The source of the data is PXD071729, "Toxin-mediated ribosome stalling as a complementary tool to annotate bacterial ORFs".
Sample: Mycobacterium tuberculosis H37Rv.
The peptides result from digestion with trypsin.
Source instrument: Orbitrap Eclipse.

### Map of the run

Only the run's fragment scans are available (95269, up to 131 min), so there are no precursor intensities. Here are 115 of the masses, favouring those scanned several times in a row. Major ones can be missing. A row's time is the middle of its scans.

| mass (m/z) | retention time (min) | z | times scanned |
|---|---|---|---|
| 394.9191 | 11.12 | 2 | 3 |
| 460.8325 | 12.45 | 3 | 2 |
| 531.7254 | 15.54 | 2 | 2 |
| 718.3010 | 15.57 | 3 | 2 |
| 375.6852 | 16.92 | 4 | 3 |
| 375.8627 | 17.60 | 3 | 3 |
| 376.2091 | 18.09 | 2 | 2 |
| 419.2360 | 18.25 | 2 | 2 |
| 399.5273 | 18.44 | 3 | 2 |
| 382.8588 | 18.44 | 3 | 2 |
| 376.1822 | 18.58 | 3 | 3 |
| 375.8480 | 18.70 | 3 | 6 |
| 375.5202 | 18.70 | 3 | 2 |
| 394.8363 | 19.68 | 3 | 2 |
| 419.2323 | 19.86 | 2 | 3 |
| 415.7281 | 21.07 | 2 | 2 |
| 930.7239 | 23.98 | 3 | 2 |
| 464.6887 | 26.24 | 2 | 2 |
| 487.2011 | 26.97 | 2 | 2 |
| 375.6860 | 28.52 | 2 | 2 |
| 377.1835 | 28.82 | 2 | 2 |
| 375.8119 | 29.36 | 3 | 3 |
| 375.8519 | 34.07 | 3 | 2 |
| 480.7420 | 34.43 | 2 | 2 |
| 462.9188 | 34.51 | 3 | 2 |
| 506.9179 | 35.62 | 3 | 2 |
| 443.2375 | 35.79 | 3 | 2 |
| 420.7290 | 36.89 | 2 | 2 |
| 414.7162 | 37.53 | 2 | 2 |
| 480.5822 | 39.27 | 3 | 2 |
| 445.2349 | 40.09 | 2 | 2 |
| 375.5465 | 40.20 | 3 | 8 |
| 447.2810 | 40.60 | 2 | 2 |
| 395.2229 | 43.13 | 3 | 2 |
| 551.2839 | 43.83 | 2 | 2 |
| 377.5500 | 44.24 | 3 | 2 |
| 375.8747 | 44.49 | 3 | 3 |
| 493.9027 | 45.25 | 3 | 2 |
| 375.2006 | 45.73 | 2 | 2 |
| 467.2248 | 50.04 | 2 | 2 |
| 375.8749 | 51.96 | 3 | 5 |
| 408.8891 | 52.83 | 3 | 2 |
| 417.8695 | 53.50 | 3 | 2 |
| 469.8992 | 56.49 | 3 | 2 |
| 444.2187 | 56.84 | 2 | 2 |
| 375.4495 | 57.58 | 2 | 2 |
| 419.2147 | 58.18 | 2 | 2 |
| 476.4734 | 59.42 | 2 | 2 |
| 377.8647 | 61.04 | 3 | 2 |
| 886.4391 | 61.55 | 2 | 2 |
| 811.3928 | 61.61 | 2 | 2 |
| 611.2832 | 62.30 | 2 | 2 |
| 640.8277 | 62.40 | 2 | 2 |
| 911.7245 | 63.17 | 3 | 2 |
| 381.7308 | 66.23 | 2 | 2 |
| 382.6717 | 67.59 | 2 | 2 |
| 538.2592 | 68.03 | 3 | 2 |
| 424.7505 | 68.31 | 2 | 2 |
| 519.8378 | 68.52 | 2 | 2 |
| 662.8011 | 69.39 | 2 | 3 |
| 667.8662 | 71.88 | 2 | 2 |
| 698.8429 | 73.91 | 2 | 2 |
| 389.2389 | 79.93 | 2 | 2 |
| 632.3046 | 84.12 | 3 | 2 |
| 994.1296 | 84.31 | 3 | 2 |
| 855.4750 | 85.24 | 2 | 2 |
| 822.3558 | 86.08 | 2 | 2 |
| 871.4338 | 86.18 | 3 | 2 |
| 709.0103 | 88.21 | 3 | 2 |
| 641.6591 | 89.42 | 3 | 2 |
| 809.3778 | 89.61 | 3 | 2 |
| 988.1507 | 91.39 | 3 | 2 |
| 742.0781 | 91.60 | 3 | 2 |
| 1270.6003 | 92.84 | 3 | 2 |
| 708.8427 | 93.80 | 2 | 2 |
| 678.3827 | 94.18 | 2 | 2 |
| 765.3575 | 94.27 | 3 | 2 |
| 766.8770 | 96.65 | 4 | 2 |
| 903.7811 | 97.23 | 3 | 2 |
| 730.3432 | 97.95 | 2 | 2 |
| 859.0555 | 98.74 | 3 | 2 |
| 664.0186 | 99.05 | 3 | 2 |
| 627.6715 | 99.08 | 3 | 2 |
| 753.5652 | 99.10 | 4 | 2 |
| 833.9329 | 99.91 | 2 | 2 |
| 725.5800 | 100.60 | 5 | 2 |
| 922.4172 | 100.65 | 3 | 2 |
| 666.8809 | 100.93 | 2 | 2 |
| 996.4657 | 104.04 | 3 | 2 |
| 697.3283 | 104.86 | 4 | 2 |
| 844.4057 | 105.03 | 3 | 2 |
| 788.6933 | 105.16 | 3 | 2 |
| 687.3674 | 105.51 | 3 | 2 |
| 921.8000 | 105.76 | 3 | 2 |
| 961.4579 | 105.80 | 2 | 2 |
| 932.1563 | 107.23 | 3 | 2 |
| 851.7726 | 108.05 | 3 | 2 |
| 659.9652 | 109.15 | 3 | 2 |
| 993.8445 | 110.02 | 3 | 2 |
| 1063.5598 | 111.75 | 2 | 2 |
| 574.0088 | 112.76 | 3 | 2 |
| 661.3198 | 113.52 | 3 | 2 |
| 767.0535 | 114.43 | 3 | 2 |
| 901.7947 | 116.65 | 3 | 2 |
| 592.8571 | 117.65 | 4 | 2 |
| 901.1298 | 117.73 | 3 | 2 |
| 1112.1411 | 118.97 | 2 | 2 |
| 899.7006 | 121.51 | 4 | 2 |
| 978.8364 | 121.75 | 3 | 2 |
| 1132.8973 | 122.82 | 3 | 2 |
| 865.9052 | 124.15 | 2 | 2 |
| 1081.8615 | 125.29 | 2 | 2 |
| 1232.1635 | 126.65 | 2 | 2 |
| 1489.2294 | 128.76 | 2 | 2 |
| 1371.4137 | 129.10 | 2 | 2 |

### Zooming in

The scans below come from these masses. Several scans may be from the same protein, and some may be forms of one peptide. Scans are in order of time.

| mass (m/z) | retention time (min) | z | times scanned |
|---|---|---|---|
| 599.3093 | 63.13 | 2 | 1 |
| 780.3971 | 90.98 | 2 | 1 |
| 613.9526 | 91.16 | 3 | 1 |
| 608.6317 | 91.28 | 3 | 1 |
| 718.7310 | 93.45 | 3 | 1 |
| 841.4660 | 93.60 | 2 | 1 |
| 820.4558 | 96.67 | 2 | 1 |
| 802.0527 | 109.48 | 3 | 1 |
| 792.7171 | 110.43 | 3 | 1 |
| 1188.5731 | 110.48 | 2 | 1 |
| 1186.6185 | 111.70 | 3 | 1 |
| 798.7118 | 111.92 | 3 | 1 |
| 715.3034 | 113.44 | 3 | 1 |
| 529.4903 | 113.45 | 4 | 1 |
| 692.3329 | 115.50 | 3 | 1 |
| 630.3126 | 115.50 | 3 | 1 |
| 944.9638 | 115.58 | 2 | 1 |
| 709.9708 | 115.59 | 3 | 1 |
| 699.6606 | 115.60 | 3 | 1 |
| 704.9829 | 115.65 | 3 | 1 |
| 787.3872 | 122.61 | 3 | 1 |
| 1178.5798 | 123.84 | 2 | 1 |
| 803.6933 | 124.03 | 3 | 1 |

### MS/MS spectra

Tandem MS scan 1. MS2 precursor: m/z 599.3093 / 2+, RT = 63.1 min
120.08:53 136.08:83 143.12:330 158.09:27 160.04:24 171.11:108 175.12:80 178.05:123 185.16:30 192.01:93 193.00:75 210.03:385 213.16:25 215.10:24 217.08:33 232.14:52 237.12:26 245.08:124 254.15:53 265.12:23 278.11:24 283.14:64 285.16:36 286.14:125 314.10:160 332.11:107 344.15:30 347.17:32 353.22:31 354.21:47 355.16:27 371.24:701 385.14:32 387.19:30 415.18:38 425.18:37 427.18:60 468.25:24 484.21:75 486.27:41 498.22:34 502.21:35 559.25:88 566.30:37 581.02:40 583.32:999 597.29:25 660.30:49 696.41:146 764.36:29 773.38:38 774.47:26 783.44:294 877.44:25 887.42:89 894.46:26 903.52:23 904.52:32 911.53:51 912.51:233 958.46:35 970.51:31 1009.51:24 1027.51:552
Sequence: AVDESIPDPVR (prob. 99%)
Source protein: Elongation factor Tu (tuf, P9WNN1)
Peak annotations:
a2	143.12
y1-17	158.09
b2	171.11
y1	175.12
int VD	215.10
int ES	217.08
int DE	245.08
b3	286.14
int DES-18	314.10
int DES	332.11
int VDE	344.15
y3-17	354.21
y3	371.24
a4	387.19
b4	415.18
b5-18	484.21
y4	486.27
b5	502.21
y5-17	566.30
y5	583.32
b6-18	597.29
y6	696.41
y7	783.44
y8-18	894.46
y9	1027.51

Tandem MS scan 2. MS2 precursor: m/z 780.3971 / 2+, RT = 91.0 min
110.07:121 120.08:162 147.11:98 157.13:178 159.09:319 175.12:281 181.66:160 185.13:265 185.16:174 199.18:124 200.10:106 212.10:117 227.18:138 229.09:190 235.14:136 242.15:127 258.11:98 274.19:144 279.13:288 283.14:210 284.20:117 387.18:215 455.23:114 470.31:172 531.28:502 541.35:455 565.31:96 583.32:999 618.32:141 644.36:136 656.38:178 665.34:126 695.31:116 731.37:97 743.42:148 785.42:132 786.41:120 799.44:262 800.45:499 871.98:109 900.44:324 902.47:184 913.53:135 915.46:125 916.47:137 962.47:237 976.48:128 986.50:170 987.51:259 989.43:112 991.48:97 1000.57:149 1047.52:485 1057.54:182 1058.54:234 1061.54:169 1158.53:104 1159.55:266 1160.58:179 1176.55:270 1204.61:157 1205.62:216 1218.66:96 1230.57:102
Sequence: LAAQEFDEDAPVVR (prob. 90%)
Source protein: Elongation factor Tu (tuf, P9WNN1)
Peak annotations:
imm. F	120.08
a2	157.13
y1	175.12
b2	185.13
y2	274.19
y4	470.31
y5	541.35
y6	656.38
y7	785.42
y8	900.44
y9	1047.52
y10-18	1158.53
y10	1176.55

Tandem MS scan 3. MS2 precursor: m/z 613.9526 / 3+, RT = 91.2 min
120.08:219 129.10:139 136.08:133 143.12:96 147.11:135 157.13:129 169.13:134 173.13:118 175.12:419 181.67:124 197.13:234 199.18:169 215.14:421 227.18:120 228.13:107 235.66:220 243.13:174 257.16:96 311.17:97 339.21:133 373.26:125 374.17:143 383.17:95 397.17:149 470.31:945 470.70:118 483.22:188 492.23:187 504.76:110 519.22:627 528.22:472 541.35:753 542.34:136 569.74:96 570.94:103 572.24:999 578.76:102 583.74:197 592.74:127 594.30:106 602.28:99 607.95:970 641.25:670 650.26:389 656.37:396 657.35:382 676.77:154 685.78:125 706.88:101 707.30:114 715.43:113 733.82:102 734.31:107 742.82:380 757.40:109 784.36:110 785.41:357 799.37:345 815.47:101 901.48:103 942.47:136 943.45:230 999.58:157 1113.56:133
Relative to scan 2, the neutral mass is about 280.06 Da heavier. Recurring here: that scan's y1, y4, y5, y6 and y7.
Sequence: ELLAAQEFDEDAPVVR plus a calcium ion in place of two protons (+37.947 Da), site not determined (prob. 90%)
Source protein: Elongation factor Tu (tuf, P9WNN1)
Peak annotations:
imm. F	120.08
int PV-28	169.13
y1	175.12
int PV	197.13
int LL-28	199.18
a2	215.14
int LL	227.18
y4^2+	235.66
b2	243.13
y2-17	257.16
y3	373.26
y4	470.31
y5	541.35
y15^3+	570.94
parent-18^3+	607.95
y6	656.37
y12^2+	707.30
y13-18^2+	733.82
y13-17^2+	734.31
y13^2+	742.82
y7	785.41
y14^2+	799.37

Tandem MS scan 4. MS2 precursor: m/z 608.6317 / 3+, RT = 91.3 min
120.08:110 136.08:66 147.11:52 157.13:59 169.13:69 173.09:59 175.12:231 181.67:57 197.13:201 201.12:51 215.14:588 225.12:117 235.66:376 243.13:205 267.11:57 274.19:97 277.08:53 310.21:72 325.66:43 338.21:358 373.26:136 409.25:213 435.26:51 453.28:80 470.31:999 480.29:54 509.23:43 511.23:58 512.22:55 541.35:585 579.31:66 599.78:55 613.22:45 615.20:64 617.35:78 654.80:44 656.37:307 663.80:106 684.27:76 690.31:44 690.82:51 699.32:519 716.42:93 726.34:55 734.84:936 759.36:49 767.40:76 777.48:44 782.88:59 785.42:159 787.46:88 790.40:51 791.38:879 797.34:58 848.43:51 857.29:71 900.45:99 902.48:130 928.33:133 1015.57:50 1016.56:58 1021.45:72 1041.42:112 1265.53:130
Compared with scan 3, the neutral mass is about 15.96 Da lighter. Shared peaks include scan 3's b2, y1, y3, y4, y4^2+, y5, y6 and y7. Moved by the same mass, divided by the ion's charge: scan 3's y12^2+ to 699.32, y13^2+ to 734.84, y14^2+ to 791.38.
Sequence: ELLAAQEFDEDAPVVR with a sodium ion in place of a proton (+21.982 Da) (unlocalised) (prob. 90%)
Source protein: Elongation factor Tu (tuf, P9WNN1)
Peak annotations:
imm. F	120.08
int PV-28	169.13
y1	175.12
int PV	197.13
a2	215.14
b2-18	225.12
y4^2+	235.66
b2	243.13
y2	274.19
b3-18	338.21
y3	373.26
b4-18	409.25
y4-17	453.28
y4	470.31
b5-18	480.29
y5	541.35
y11-18^2+	654.80
y6	656.37
y11^2+	663.80
y12-18^2+	690.31
y12-18^2+ iso1	690.82
y12^2+	699.32
y13^2+	734.84
b7-18	759.36
y7-18	767.40
y14-17^2+	782.88
y7	785.42
y14^2+	791.38
y8	900.45
b11-18	1265.53

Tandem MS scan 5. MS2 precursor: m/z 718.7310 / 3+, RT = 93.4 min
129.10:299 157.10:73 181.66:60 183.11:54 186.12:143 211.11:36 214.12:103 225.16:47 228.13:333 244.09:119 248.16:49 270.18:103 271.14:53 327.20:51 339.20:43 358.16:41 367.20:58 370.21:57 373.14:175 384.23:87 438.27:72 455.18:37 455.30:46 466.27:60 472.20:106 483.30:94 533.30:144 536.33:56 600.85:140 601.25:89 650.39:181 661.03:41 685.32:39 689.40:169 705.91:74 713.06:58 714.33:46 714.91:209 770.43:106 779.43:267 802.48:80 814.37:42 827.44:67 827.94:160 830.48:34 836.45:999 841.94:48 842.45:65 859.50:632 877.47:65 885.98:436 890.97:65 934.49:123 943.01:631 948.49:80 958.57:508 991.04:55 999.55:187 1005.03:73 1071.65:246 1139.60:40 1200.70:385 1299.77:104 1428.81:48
Sequence: GVINVNEEVEIVGIRPSTTK (prob. 99%)
Source protein: Elongation factor Tu (tuf, P9WNN1)
Peak annotations:
a2	129.10
b2	157.10
int NV-28	186.12
int NV	214.12
int IN	228.13
int NE	244.09
y2	248.16
b3	270.18
int VIN	327.20
int EEV	358.16
b4-17	367.20
int NEE	373.14
b4	384.23
a5	455.30
b5-17	466.27
int VNEE	472.20
b5	483.30
y5	533.30
y10^2+	536.33
y11^2+	600.85
y12^2+	650.39
y6	689.40
y13-18^2+	705.91
parent-17^3+	713.06
y13^2+	714.91
y14-18^2+	770.43
y14^2+	779.43
y7	802.48
y15-18^2+	827.44
y15-17^2+	827.94
y15^2+	836.45
y8	859.50
y16-17^2+	877.47
y16^2+	885.98
y17-17^2+	934.49
y17^2+	943.01
y9	958.57
y18-17^2+	991.04
y18^2+	999.55
y10	1071.65
y11	1200.70
y12	1299.77
y13	1428.81

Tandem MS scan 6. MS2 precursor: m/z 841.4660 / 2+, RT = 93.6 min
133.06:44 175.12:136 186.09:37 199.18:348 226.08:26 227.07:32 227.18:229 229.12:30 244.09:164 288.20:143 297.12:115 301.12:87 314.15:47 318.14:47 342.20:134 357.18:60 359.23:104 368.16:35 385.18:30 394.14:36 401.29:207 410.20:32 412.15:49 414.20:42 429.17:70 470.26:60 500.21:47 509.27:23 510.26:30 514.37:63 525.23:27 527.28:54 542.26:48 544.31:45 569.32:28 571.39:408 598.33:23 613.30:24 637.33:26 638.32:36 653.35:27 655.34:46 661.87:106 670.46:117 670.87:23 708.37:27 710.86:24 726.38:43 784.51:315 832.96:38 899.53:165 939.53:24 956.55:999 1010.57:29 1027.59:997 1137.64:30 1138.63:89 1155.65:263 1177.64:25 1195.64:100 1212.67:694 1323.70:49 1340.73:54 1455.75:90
Sequence: LLDQGQAGDNVGLLLR (prob. 99%)
Source protein: Elongation factor Tu (tuf, P9WNN1)
Peak annotations:
y1	175.12
int QG	186.09
a2	199.18
b2	227.18
int LD	229.12
int DQ	244.09
y2	288.20
int DQG	301.12
int QGQ	314.15
b3	342.20
int LDQ	357.18
y3	401.29
int LDQG	414.20
int DQGQ	429.17
b4	470.26
b5-18	509.27
b5-17	510.26
y4	514.37
b5	527.28
y11-18^2+	569.32
y5	571.39
y12-17^2+	598.33
b6-18	637.33
b6-17	638.32
b6	655.34
y13-18^2+	661.87
y6	670.46
y13^2+	670.87
b7-18	708.37
b7	726.38
y7	784.51
parent-17^2+	832.96
y8	899.53
y9-17	939.53
y9	956.55
y10-17	1010.57
y10	1027.59
y11-18	1137.64
y11-17	1138.63
y11	1155.65
y12-17	1195.64
y12	1212.67
y13-17	1323.70
y13	1340.73
y14	1455.75

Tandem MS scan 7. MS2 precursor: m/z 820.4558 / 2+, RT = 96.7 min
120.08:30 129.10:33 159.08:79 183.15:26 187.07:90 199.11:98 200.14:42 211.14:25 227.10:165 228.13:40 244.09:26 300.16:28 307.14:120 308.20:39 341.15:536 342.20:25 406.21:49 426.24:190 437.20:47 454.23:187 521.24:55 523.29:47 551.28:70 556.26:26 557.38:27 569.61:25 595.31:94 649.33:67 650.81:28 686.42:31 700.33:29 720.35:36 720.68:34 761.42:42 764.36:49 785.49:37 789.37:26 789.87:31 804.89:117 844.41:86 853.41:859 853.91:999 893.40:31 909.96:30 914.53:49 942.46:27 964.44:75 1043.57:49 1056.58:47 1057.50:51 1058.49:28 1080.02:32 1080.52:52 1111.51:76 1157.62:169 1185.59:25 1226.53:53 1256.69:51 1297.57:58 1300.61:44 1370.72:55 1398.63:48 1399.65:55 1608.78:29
Relative to scan 5, this peptide measures about 514.27 Da lighter. Shifted by that mass: scan 5's y10 to 557.38 (y5 here), y11 to 686.42 (y6 here), y12 to 785.49 (y7 here), y13 to 914.53 (y8 here).
Sequence: GVINVNEEVEIVGIR (prob. 90%)
Source protein: Elongation factor Tu (tuf, P9WNN1)
Peak annotations:
a2	129.10
y5	557.38
y6	686.42
y7	785.49
y8	914.53
y9	1043.57
y10	1157.62
y11	1256.69
y12	1370.72

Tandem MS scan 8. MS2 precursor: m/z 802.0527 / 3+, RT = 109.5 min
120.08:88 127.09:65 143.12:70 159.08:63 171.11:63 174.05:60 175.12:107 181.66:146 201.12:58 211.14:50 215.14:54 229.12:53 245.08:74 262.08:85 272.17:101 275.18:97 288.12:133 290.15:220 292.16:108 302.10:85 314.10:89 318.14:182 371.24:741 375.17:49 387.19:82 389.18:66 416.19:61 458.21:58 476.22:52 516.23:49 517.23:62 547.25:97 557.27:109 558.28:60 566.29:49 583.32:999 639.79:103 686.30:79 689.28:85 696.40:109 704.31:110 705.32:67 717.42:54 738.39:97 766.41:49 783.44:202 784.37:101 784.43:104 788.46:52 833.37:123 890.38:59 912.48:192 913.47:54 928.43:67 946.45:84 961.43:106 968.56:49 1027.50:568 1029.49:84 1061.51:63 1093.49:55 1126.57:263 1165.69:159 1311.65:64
Against scan 1, this peptide measures about 1206.53 Da heavier. Shared peaks include that scan's y1, y3, y5, y6, y7 and y9.
Sequence: W(diox)VASVEELM(ox)NAVDESIPDPVR (prob. 90%)
Source protein: Elongation factor Tu (tuf, P9WNN1)
Peak annotations:
int VA-28	143.12
int AS	159.08
int VA	171.11
y1	175.12
int SI	201.12
int IP	211.14
int VE	229.12
int DE	245.08
int M(ox)N	262.08
a2	290.15
y5^2+	292.16
b2	318.14
y3	371.24
int LM(ox)N	375.17
int ASVE	387.19
b3	389.18
b4-18	458.21
b4	476.22
b5-18	557.27
y5-17	566.29
y5	583.32
y6	696.40
y7-17	766.41
y7	783.44
b7	833.37
y8	912.48
b8-18	928.43
b8	946.45
y9	1027.50
b9-64	1029.49
b9	1093.49
y10	1126.57
y12	1311.65

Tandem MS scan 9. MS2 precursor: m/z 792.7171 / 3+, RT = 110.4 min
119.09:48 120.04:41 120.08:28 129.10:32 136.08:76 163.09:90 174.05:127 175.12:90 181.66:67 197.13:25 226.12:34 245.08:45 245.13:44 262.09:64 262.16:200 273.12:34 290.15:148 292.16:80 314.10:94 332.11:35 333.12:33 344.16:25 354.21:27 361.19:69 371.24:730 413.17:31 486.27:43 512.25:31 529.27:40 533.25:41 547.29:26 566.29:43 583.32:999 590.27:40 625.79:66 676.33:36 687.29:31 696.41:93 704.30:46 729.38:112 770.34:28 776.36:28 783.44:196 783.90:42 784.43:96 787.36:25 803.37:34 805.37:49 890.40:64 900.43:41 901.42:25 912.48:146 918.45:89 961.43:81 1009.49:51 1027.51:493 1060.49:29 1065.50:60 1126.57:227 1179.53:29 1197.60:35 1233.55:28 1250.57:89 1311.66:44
Against scan 8, the neutral mass is about 28.01 Da lighter. Recurring here: that scan's y5, y5^2+, y6, y7, y8, y9, y10 and y12. Moved by the same mass: scan 8's b7 to 805.37, b8 to 918.45, b9 to 1065.50.
Sequence: W(kyn)VASVEELM(ox)NAVDESIPDPVR (prob. 90%)
Source protein: Elongation factor Tu (tuf, P9WNN1)
Peak annotations:
a1	163.09
y1	175.12
int PV	197.13
int DE	245.08
int M(ox)N	262.09
a2	262.16
b2	290.15
y5^2+	292.16
int DES-18	314.10
int DES	332.11
int M(ox)NA	333.12
y3-17	354.21
b3	361.19
y3	371.24
y4	486.27
b5-18	529.27
b5	547.29
y5-17	566.29
y5	583.32
b6	676.33
y6	696.41
y7	783.44
b7-18	787.36
b7	805.37
y8	912.48
b8	918.45
y9-18	1009.49
y9	1027.51
b9	1065.50
y10	1126.57
b10	1179.53
b11-17	1233.55
b11	1250.57
y12	1311.66

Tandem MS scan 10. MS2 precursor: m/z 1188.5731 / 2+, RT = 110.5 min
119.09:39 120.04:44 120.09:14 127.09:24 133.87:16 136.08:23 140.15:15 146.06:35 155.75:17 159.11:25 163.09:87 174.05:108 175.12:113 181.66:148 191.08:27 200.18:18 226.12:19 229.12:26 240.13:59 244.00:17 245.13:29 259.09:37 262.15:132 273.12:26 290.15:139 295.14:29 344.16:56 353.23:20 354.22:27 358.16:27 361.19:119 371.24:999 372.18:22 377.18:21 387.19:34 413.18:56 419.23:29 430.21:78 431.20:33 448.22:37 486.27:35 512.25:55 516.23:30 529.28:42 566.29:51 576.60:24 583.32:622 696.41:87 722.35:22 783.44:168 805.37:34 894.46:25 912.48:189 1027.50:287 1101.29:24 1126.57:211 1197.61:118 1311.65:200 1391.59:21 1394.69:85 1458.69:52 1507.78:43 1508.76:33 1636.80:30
The same neutral mass as scan 9, in a different charge state and at about the same time. The peaks in common include that scan's y4, y5, y6, y7, y8, y9, y10 and y12.
Sequence: W(kyn)VASVEELM(ox)NAVDESIPDPVR (prob. 90%)
Source protein: Elongation factor Tu (tuf, P9WNN1)
Peak annotations:
a1	163.09
y1	175.12
int VE	229.12
int EE	259.09
a2	262.15
b2	290.15
y3-17	354.22
b3	361.19
y3	371.24
int EEL	372.18
int ASVE	387.19
b4-18	430.21
b4	448.22
y4	486.27
b5-18	529.28
y5-17	566.29
y5	583.32
y6	696.41
y7	783.44
b7	805.37
y8-18	894.46
y8	912.48
y9	1027.50
y10	1126.57
y11	1197.61
y12	1311.65
y13-64	1394.69
y13	1458.69
y14-64	1507.78

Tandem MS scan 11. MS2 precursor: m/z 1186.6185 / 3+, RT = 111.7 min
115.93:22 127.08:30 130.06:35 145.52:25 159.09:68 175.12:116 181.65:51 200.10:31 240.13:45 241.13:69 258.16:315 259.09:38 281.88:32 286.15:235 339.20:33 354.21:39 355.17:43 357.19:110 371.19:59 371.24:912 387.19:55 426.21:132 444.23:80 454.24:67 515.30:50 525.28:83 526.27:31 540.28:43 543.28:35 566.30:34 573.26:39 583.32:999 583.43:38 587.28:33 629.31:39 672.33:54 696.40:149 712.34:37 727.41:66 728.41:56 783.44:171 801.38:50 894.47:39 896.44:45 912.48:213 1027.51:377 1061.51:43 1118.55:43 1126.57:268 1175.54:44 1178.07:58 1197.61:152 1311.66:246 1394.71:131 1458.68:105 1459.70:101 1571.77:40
Sequence: VSALKALEGDAKWVASVEELM(ox)NAVDESIPDPVR with an M+3 precursor (prob. 90%)
Source protein: Elongation factor Tu (tuf, P9WNN1)
Peak annotations:
imm. W	159.09
y1	175.12
b3-18	240.13
int WV-28	258.16
int EE	259.09
int WV	286.15
y3-17	354.21
int WVA	357.19
y3	371.24
int ASVE	387.19
int WVAS	444.23
y5-17	566.30
y5	583.32
y6	696.40
y7	783.44
y8-18	894.47
y8	912.48
y9	1027.51
y10	1126.57
y21-17^2+	1178.07
y11	1197.61
y12	1311.66
y13	1458.68
y14	1571.77

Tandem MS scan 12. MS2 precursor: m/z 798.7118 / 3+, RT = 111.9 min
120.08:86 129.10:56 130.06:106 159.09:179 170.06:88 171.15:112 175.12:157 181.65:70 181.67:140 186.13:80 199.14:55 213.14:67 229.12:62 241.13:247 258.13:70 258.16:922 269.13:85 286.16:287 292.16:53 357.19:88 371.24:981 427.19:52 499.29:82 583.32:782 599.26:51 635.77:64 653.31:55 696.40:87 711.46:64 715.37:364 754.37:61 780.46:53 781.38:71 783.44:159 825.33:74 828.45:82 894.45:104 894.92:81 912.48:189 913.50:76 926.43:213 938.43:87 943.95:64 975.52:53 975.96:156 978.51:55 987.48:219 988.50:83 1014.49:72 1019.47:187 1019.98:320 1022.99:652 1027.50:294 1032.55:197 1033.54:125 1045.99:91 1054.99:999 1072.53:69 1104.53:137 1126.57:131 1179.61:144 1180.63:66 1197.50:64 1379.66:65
Against scan 8, this peptide measures about 10.02 Da lighter. Recurring here: that scan's y3, y5, y5^2+, y6, y7, y8, y9 and y10.
Sequence: WVASVEELM(ox)NAVDESIPDPVR plus a sodium ion in place of a proton (+21.982 Da), site not determined (prob. 90%)
Source protein: Elongation factor Tu (tuf, P9WNN1)
Peak annotations:
imm. W	159.09
y1	175.12
a2	258.16
b2	286.16
y5^2+	292.16
b3	357.19
y3	371.24
y5	583.32
y6	696.40
y7	783.44
y8	912.48
y16^2+	926.43
y17^2+	975.96
y18-64^2+	987.48
y18^2+	1019.47
y18^2+ iso1	1019.98
y19-64^2+	1022.99
y9	1027.50
y19-18^2+	1045.99
y19^2+	1054.99
y20-64^2+	1072.53
y20^2+	1104.53
y10	1126.57
y11-18	1179.61

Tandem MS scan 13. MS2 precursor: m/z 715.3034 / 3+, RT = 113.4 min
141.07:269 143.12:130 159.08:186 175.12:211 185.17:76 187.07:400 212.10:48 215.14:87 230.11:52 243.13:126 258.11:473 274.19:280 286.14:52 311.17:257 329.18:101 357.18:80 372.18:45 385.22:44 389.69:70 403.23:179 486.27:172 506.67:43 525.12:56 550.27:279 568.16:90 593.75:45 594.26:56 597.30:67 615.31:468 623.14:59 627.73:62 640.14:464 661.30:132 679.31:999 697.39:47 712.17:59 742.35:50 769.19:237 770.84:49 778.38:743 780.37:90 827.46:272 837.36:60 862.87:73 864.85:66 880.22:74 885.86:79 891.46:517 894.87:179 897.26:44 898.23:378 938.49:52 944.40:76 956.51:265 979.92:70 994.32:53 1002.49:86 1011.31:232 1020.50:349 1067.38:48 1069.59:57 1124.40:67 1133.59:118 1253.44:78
Sequence: ADAVDDEELLELVEM(ox)EVR plus an iron(III) ion in place of three protons (+52.911 Da), site not determined (prob. 90%)
Source protein: Elongation factor Tu (tuf, P9WNN1)
Peak annotations:
a2	159.08
y1	175.12
b2	187.07
int EL-28	215.14
a3	230.11
int EL	243.13
b3	258.11
y2	274.19
int DAV	286.14
a4	329.18
b4	357.18
int EEL	372.18
y3-18	385.22
y6^2+	389.69
y3	403.23
y4-64	486.27
b5	525.12
y4	550.27
y5-64	615.31
b6	640.14
y5-18	661.30
y5	679.31
b7	769.19
y6	778.38
y7-64	827.46
b8-18	880.22
y7	891.46
b8	898.23
y8-64	956.51
y8-18	1002.49
b9	1011.31
y8	1020.50
y9-64	1069.59
b10	1124.40
y9	1133.59
b11	1253.44

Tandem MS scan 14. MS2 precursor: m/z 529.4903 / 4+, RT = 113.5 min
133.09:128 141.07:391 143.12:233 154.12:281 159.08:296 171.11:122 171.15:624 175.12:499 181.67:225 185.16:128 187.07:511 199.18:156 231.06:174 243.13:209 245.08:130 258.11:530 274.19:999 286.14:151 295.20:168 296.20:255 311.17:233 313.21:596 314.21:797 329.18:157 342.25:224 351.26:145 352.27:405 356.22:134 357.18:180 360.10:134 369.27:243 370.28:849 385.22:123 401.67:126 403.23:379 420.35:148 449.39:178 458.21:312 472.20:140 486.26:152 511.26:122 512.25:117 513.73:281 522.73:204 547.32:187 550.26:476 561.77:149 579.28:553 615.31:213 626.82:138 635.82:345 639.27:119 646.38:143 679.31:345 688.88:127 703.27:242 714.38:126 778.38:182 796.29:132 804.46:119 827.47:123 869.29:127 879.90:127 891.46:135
Compared with scan 13, this peptide measures about 28.96 Da lighter. The peaks in common include that scan's b2, b3, b4, y1, y2, y3 and y4.
Sequence: ADAVDDEELLELVEM(ox)EVR, carrying an aluminium ion in place of three protons (+23.958 Da) at an undetermined site (prob. 90%)
Source protein: Elongation factor Tu (tuf, P9WNN1)
Peak annotations:
a2	159.08
y1	175.12
b2	187.07
b3	258.11
y2	274.19
int DAV	286.14
a4	329.18
int ELL	356.22
b4	357.18
int DDE	360.10
y3-18	385.22
y6^2+	401.67
y3	403.23
y7^2+	458.21
b5	472.20
y4-64	486.26
y8-18^2+	513.73
y8^2+	522.73
y4	550.26
y9^2+	579.28
y10-18^2+	626.82
y10^2+	635.82
y5-64	639.27
y5	703.27

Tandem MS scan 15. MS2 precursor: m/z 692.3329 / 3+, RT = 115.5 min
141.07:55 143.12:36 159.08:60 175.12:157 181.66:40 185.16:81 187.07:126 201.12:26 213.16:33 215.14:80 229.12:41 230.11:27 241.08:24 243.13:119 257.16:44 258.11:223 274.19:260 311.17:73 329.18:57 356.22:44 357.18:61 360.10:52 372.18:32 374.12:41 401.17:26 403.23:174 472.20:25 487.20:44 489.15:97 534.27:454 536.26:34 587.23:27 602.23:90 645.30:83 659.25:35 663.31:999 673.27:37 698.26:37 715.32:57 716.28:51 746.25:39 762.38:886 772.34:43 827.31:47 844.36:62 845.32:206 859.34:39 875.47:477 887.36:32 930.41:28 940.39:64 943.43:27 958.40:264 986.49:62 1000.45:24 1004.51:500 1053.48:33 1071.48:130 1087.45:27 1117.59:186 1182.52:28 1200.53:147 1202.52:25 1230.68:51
Relative to scan 14, the neutral mass is about 39.96 Da lighter. Shared peaks include scan 14's b2, b3, b4, b5, y1, y2 and y3. Moved by the same mass: that scan's y5 to 663.31.
Sequence: ADAVDDEELLELVEMEVR (prob. 99%)
Source protein: Elongation factor Tu (tuf, P9WNN1)
Peak annotations:
a2	159.08
y1	175.12
int LV-28	185.16
b2	187.07
int VE-28	201.12
int LV	213.16
int EL-28	215.14
int VE	229.12
a3	230.11
int EL	243.13
y2-17	257.16
b3	258.11
y2	274.19
a4	329.18
int ELL	356.22
b4	357.18
int DDE	360.10
int EEL	372.18
int DEE	374.12
int DAVD	401.17
y3	403.23
b5	472.20
int DEEL	487.20
int DDEE	489.15
y4	534.27
b6	587.23
y5-18	645.30
y5	663.31
b7-18	698.26
y6	762.38
b8-18	827.31
b8	845.32
y7	875.47
a9	930.41
b9-18	940.39
b9	958.40
y8-18	986.49
y8	1004.51
b10-18	1053.48
b10	1071.48
y9	1117.59
b11-18	1182.52
b11	1200.53
y10	1230.68

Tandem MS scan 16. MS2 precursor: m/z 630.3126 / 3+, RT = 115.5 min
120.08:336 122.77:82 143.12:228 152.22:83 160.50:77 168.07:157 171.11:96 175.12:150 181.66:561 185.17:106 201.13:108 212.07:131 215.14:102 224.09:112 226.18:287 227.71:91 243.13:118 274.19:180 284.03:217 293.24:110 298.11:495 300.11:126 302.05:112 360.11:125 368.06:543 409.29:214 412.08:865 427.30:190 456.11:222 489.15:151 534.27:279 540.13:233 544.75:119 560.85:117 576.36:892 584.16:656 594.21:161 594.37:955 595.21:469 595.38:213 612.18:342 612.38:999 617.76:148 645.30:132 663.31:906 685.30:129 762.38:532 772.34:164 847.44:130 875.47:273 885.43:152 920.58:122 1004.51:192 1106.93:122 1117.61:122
Against scan 15, this peptide measures about 186.06 Da lighter. Shared peaks include scan 15's y1, y2, y4, y5, y6, y7, y8 and y9. Shifted by that mass: that scan's b4 to 171.11 (b2 here), b9 to 772.34 (b7 here), b10 to 885.43 (b8 here).
Sequence: AVDDEELLELVEMEVR (prob. 99%)
Source protein: Elongation factor Tu (tuf, P9WNN1)
Peak annotations:
a2	143.12
b2	171.11
y1	175.12
y2	274.19
int DDE	360.11
int DDEE	489.15
y4	534.27
y5-18	645.30
y5	663.31
y6	762.38
b7	772.34
y7	875.47
b8	885.43
y8	1004.51
y9	1117.61

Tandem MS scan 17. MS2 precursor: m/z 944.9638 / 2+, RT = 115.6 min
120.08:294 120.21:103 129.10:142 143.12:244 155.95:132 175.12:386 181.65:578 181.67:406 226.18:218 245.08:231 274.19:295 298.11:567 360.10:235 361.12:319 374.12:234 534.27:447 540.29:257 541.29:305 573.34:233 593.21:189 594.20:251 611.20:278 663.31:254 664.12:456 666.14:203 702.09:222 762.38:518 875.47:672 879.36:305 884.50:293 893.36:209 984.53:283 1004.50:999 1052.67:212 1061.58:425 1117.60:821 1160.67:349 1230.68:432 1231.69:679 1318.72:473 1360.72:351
The same neutral mass as scan 16, in a different charge state and at about the same time. The peaks in common include scan 16's y1, y2, y4, y5, y6, y7, y8 and y9.
Sequence: AVDDEELLELVEMEVR (prob. 99%)
Source protein: Elongation factor Tu (tuf, P9WNN1)
Peak annotations:
a2	143.12
y1	175.12
y2	274.19
int DDE	360.10
int DEE	374.12
y4	534.27
y5	663.31
y6	762.38
y7	875.47
y8	1004.50
y9	1117.60
y10	1230.68

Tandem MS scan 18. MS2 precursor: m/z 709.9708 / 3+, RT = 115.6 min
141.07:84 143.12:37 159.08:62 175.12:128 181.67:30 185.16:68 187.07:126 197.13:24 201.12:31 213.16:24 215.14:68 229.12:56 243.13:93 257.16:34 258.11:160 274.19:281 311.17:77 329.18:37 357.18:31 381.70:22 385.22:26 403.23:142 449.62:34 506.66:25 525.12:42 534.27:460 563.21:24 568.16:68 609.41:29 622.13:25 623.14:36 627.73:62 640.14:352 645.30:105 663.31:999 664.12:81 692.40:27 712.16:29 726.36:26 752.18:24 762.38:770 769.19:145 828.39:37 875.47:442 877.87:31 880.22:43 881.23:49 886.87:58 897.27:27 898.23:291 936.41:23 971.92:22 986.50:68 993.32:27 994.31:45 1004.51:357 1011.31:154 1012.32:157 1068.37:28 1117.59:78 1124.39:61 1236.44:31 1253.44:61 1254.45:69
Relative to scan 13, the neutral mass is about 16.00 Da lighter. The peaks in common include scan 13's b7, b8, b9, b10, b11, y1, y2 and y3. Moved by the same mass, divided by the ion's charge: that scan's y4 to 534.27, y5 to 663.31, y6 to 762.38, y6^2+ to 381.70, y7 to 875.47.
Sequence: ADAVDDEELLELVEMEVR with an iron(III) ion in place of three protons (+52.911 Da); the site is not settled (prob. 90%)
Source protein: Elongation factor Tu (tuf, P9WNN1)
Peak annotations:
a2	159.08
y1	175.12
int LV-28	185.16
b2	187.07
int VE-28	201.12
int LV	213.16
int EL-28	215.14
int VE	229.12
int EL	243.13
y2-17	257.16
b3	258.11
y2	274.19
a4	329.18
b4	357.18
y6^2+	381.70
y3-18	385.22
y3	403.23
b5	525.12
y4	534.27
b6-18	622.13
b6	640.14
y5-18	645.30
y5	663.31
y6	762.38
b7	769.19
y7	875.47
b8-18	880.22
b8	898.23
y8-18	986.50
y8	1004.51
b9	1011.31
b9 iso1	1012.32
y9	1117.59
b10	1124.39
b11	1253.44
b11 iso1	1254.45

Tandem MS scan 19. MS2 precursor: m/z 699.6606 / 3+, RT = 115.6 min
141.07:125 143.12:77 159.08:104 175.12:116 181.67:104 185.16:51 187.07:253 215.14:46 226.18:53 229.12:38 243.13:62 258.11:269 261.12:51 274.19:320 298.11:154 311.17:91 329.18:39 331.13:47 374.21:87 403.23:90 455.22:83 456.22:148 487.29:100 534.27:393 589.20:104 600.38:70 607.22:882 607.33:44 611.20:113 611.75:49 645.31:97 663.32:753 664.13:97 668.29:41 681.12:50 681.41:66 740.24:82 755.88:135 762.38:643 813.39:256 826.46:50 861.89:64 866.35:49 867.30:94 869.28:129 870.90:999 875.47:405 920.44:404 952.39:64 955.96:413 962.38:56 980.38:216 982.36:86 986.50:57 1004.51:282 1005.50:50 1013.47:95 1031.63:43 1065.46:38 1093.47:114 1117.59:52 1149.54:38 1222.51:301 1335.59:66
Compared with scan 15, the neutral mass is about 21.98 Da heavier. Recurring here: that scan's y2, y3, y4, y5, y6, y7, y8 and y9. Moved by the same mass: scan 15's b8 to 867.30, b9 to 980.38, b10 to 1093.47, b11 to 1222.51.
Sequence: ADAVDDEELLELVEMEVR and a sodium ion in place of a proton (+21.982 Da), position not fixed by the fragments (prob. 90%)
Source protein: Elongation factor Tu (tuf, P9WNN1)
Peak annotations:
a2	159.08
y1	175.12
b2	187.07
int LE-28	215.14
int VE	229.12
int LE	243.13
b3	258.11
y2	274.19
y3	403.23
y4	534.27
y10-17^2+	607.33
y5-18	645.31
y5	663.32
y12^2+	755.88
y6	762.38
y13^2+	813.39
y14-18^2+	861.89
b8	867.30
y14^2+	870.90
y7	875.47
y15^2+	920.44
a9	952.39
y16^2+	955.96
b9-18	962.38
b9	980.38
y8-18	986.50
y8	1004.51
y17^2+	1013.47
b10	1093.47
y9	1117.59
b11	1222.51
b12	1335.59

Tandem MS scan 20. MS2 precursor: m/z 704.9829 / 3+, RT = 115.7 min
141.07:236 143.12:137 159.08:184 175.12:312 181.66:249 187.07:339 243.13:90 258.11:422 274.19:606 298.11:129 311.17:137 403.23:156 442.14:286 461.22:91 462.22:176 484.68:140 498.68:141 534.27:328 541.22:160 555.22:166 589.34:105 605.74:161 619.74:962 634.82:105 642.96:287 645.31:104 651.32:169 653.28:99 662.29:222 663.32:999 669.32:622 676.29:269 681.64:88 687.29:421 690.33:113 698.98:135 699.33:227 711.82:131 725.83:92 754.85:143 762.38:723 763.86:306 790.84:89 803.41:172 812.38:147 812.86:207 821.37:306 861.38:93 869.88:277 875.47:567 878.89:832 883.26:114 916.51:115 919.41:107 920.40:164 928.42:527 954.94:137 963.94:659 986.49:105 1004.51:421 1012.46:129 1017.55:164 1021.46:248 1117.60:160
Relative to scan 15, the neutral mass is about 37.95 Da heavier. The peaks in common include that scan's y2, y3, y4, y5, y6, y7, y8 and y9. Moved by the same mass: that scan's b8 to 883.26.
Sequence: ADAVDDEELLELVEMEVR + a calcium ion in place of two protons (+37.947 Da) (site open) (prob. 90%)
Source protein: Elongation factor Tu (tuf, P9WNN1)
Peak annotations:
a2	159.08
y1	175.12
b2	187.07
int LE	243.13
b3	258.11
y2	274.19
y3	403.23
y4	534.27
y16^3+	642.96
y5-18	645.31
y5	663.32
y11-18^2+	690.33
parent-18^3+	698.98
y6	762.38
y12^2+	763.86
y13-17^2+	812.86
y13^2+	821.37
y14-18^2+	869.88
y7	875.47
y14^2+	878.89
b8	883.26
y15-18^2+	919.41
y15^2+	928.42
y16-18^2+	954.94
y16^2+	963.94
y8-18	986.49
y8	1004.51
y17^2+	1021.46
y9	1117.60

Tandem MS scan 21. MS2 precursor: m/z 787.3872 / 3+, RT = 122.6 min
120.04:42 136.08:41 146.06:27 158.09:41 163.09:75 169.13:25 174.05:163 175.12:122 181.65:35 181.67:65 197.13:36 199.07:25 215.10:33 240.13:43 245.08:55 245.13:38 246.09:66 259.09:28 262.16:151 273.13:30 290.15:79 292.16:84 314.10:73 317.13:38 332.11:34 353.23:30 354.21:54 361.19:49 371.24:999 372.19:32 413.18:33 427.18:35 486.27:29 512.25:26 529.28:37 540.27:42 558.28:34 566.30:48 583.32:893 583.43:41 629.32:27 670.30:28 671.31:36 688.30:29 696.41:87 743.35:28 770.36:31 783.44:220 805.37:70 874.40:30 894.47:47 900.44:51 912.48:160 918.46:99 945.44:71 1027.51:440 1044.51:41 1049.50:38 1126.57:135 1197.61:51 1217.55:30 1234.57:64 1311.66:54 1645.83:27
Compared with scan 9, this peptide measures about 15.99 Da lighter. The peaks in common include scan 9's y5, y5^2+, y6, y7, y8, y9, y10 and y12. Moved by the same mass: scan 9's b9 to 1049.50, b11 to 1234.57.
Sequence: W(kyn)VASVEELMNAVDESIPDPVR (prob. 90%)
Source protein: Elongation factor Tu (tuf, P9WNN1)
Peak annotations:
y1-17	158.09
a1	163.09
int PV-28	169.13
y1	175.12
int PV	197.13
int VD	215.10
int DE	245.08
int MN	246.09
int EE	259.09
a2	262.16
b2	290.15
y5^2+	292.16
int DES-18	314.10
int MNA	317.13
int DES	332.11
y3-18	353.23
y3-17	354.21
b3	361.19
y3	371.24
y4	486.27
b5-18	529.28
y5-17	566.30
y5	583.32
y6	696.41
y7	783.44
b7	805.37
y8-18	894.47
b8-18	900.44
y8	912.48
b8	918.46
y9	1027.51
b9	1049.50
y10	1126.57
y11	1197.61
b11-17	1217.55
b11	1234.57
y12	1311.66

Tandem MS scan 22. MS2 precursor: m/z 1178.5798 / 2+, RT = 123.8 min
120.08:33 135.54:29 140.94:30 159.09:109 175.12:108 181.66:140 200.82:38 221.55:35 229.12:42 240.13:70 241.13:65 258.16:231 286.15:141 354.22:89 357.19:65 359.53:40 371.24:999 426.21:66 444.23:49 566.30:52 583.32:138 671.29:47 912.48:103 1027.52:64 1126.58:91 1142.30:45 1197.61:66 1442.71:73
Relative to scan 21, the neutral mass is about 3.99 Da lighter. The peaks in common include that scan's y1, y3, y5, y8, y10 and y11. Shifted by that mass: that scan's b2 to 286.15, b3 to 357.19.
Sequence: WVASVEELMNAVDESIPDPVR (prob. 99%)
Source protein: Elongation factor Tu (tuf, P9WNN1)
Peak annotations:
imm. W	159.09
y1	175.12
int VE	229.12
a2	258.16
b2	286.15
y3-17	354.22
b3	357.19
y3	371.24
b4-18	426.21
b4	444.23
y5-17	566.30
y5	583.32
y8	912.48
y10	1126.58
y11	1197.61

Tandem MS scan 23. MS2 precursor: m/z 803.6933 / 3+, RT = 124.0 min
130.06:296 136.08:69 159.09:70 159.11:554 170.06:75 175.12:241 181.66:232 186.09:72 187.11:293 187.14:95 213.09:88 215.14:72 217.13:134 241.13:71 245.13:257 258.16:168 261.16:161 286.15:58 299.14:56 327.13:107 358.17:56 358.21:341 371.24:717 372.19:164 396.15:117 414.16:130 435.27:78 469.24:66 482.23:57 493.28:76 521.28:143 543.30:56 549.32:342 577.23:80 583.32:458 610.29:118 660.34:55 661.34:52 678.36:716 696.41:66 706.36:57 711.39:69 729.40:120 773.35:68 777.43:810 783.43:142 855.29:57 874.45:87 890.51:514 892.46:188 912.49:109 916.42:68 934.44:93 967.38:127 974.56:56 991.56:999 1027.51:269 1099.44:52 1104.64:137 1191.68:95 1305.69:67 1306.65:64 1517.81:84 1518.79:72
Compared with scan 22, this peptide measures about 52.91 Da heavier. The peaks in common include scan 22's b2, y1, y3, y5 and y8.
Sequence: WVASVEELMNAVDESIPDPVR and an iron(III) ion in place of three protons (+52.911 Da), position not fixed by the fragments (prob. 90%)
Source protein: Elongation factor Tu (tuf, P9WNN1)
Peak annotations:
imm. W	159.09
y1	175.12
a2	258.16
b2	286.15
y3	371.24
y4-17	469.24
b5	543.30
y5	583.32
y6	696.41
y7	783.43
y8	912.49
b8	967.38
y9	1027.51

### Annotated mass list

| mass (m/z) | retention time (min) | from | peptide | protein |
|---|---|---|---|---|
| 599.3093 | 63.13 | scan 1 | AVDESIPDPVR | tuf |
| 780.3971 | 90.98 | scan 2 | LAAQEFDEDAPVVR | tuf |
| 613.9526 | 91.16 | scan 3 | ELLAAQEFDEDAPVVR with a calcium ion in place of two protons (+37.947 Da) (unlocalised) | tuf |
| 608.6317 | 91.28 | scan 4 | ELLAAQEFDEDAPVVR + a sodium ion in place of a proton (+21.982 Da) (site open) | tuf |
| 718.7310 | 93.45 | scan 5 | GVINVNEEVEIVGIRPSTTK | tuf |
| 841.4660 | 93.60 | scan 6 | LLDQGQAGDNVGLLLR | tuf |
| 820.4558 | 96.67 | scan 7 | GVINVNEEVEIVGIR | tuf |
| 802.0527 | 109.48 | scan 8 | W(diox)VASVEELM(ox)NAVDESIPDPVR | tuf |
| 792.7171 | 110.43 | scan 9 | W(kyn)VASVEELM(ox)NAVDESIPDPVR | tuf |
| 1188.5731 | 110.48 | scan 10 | W(kyn)VASVEELM(ox)NAVDESIPDPVR | tuf |
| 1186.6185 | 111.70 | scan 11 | VSALKALEGDAKWVASVEELM(ox)NAVDESIPDPVR with an M+3 precursor | tuf |
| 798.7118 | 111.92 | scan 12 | WVASVEELM(ox)NAVDESIPDPVR + a sodium ion in place of a proton (+21.982 Da) (site open) | tuf |
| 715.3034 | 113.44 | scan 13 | ADAVDDEELLELVEM(ox)EVR with an iron(III) ion in place of three protons (+52.911 Da); the site is not settled | tuf |
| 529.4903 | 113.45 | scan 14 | ADAVDDEELLELVEM(ox)EVR with an aluminium ion in place of three protons (+23.958 Da) (unlocalised) | tuf |
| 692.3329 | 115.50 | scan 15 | ADAVDDEELLELVEMEVR | tuf |
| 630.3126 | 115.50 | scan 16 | AVDDEELLELVEMEVR | tuf |
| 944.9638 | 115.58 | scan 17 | AVDDEELLELVEMEVR | tuf |
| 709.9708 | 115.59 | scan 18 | ADAVDDEELLELVEMEVR and an iron(III) ion in place of three protons (+52.911 Da), position not fixed by the fragments | tuf |
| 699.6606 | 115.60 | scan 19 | ADAVDDEELLELVEMEVR with a sodium ion in place of a proton (+21.982 Da); the site is not settled | tuf |
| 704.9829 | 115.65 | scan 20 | ADAVDDEELLELVEMEVR and a calcium ion in place of two protons (+37.947 Da), position not fixed by the fragments | tuf |
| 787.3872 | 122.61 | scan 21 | W(kyn)VASVEELMNAVDESIPDPVR | tuf |
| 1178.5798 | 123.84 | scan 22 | WVASVEELMNAVDESIPDPVR | tuf |
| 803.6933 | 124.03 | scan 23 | WVASVEELMNAVDESIPDPVR with an iron(III) ion in place of three protons (+52.911 Da); the site is not settled | tuf |

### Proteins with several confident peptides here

- Scans 1, 2, 3, 4, 5, 6, 7, 8, 9, 10, 11, 12, 13, 14, 15, 16, 17, 18, 19, 20, 21, 22 and 23: 10 peptides of Elongation factor Tu (tuf, P9WNN1). These scans cover residues 140-206, 236-255 and 267-282 of its 396 residues.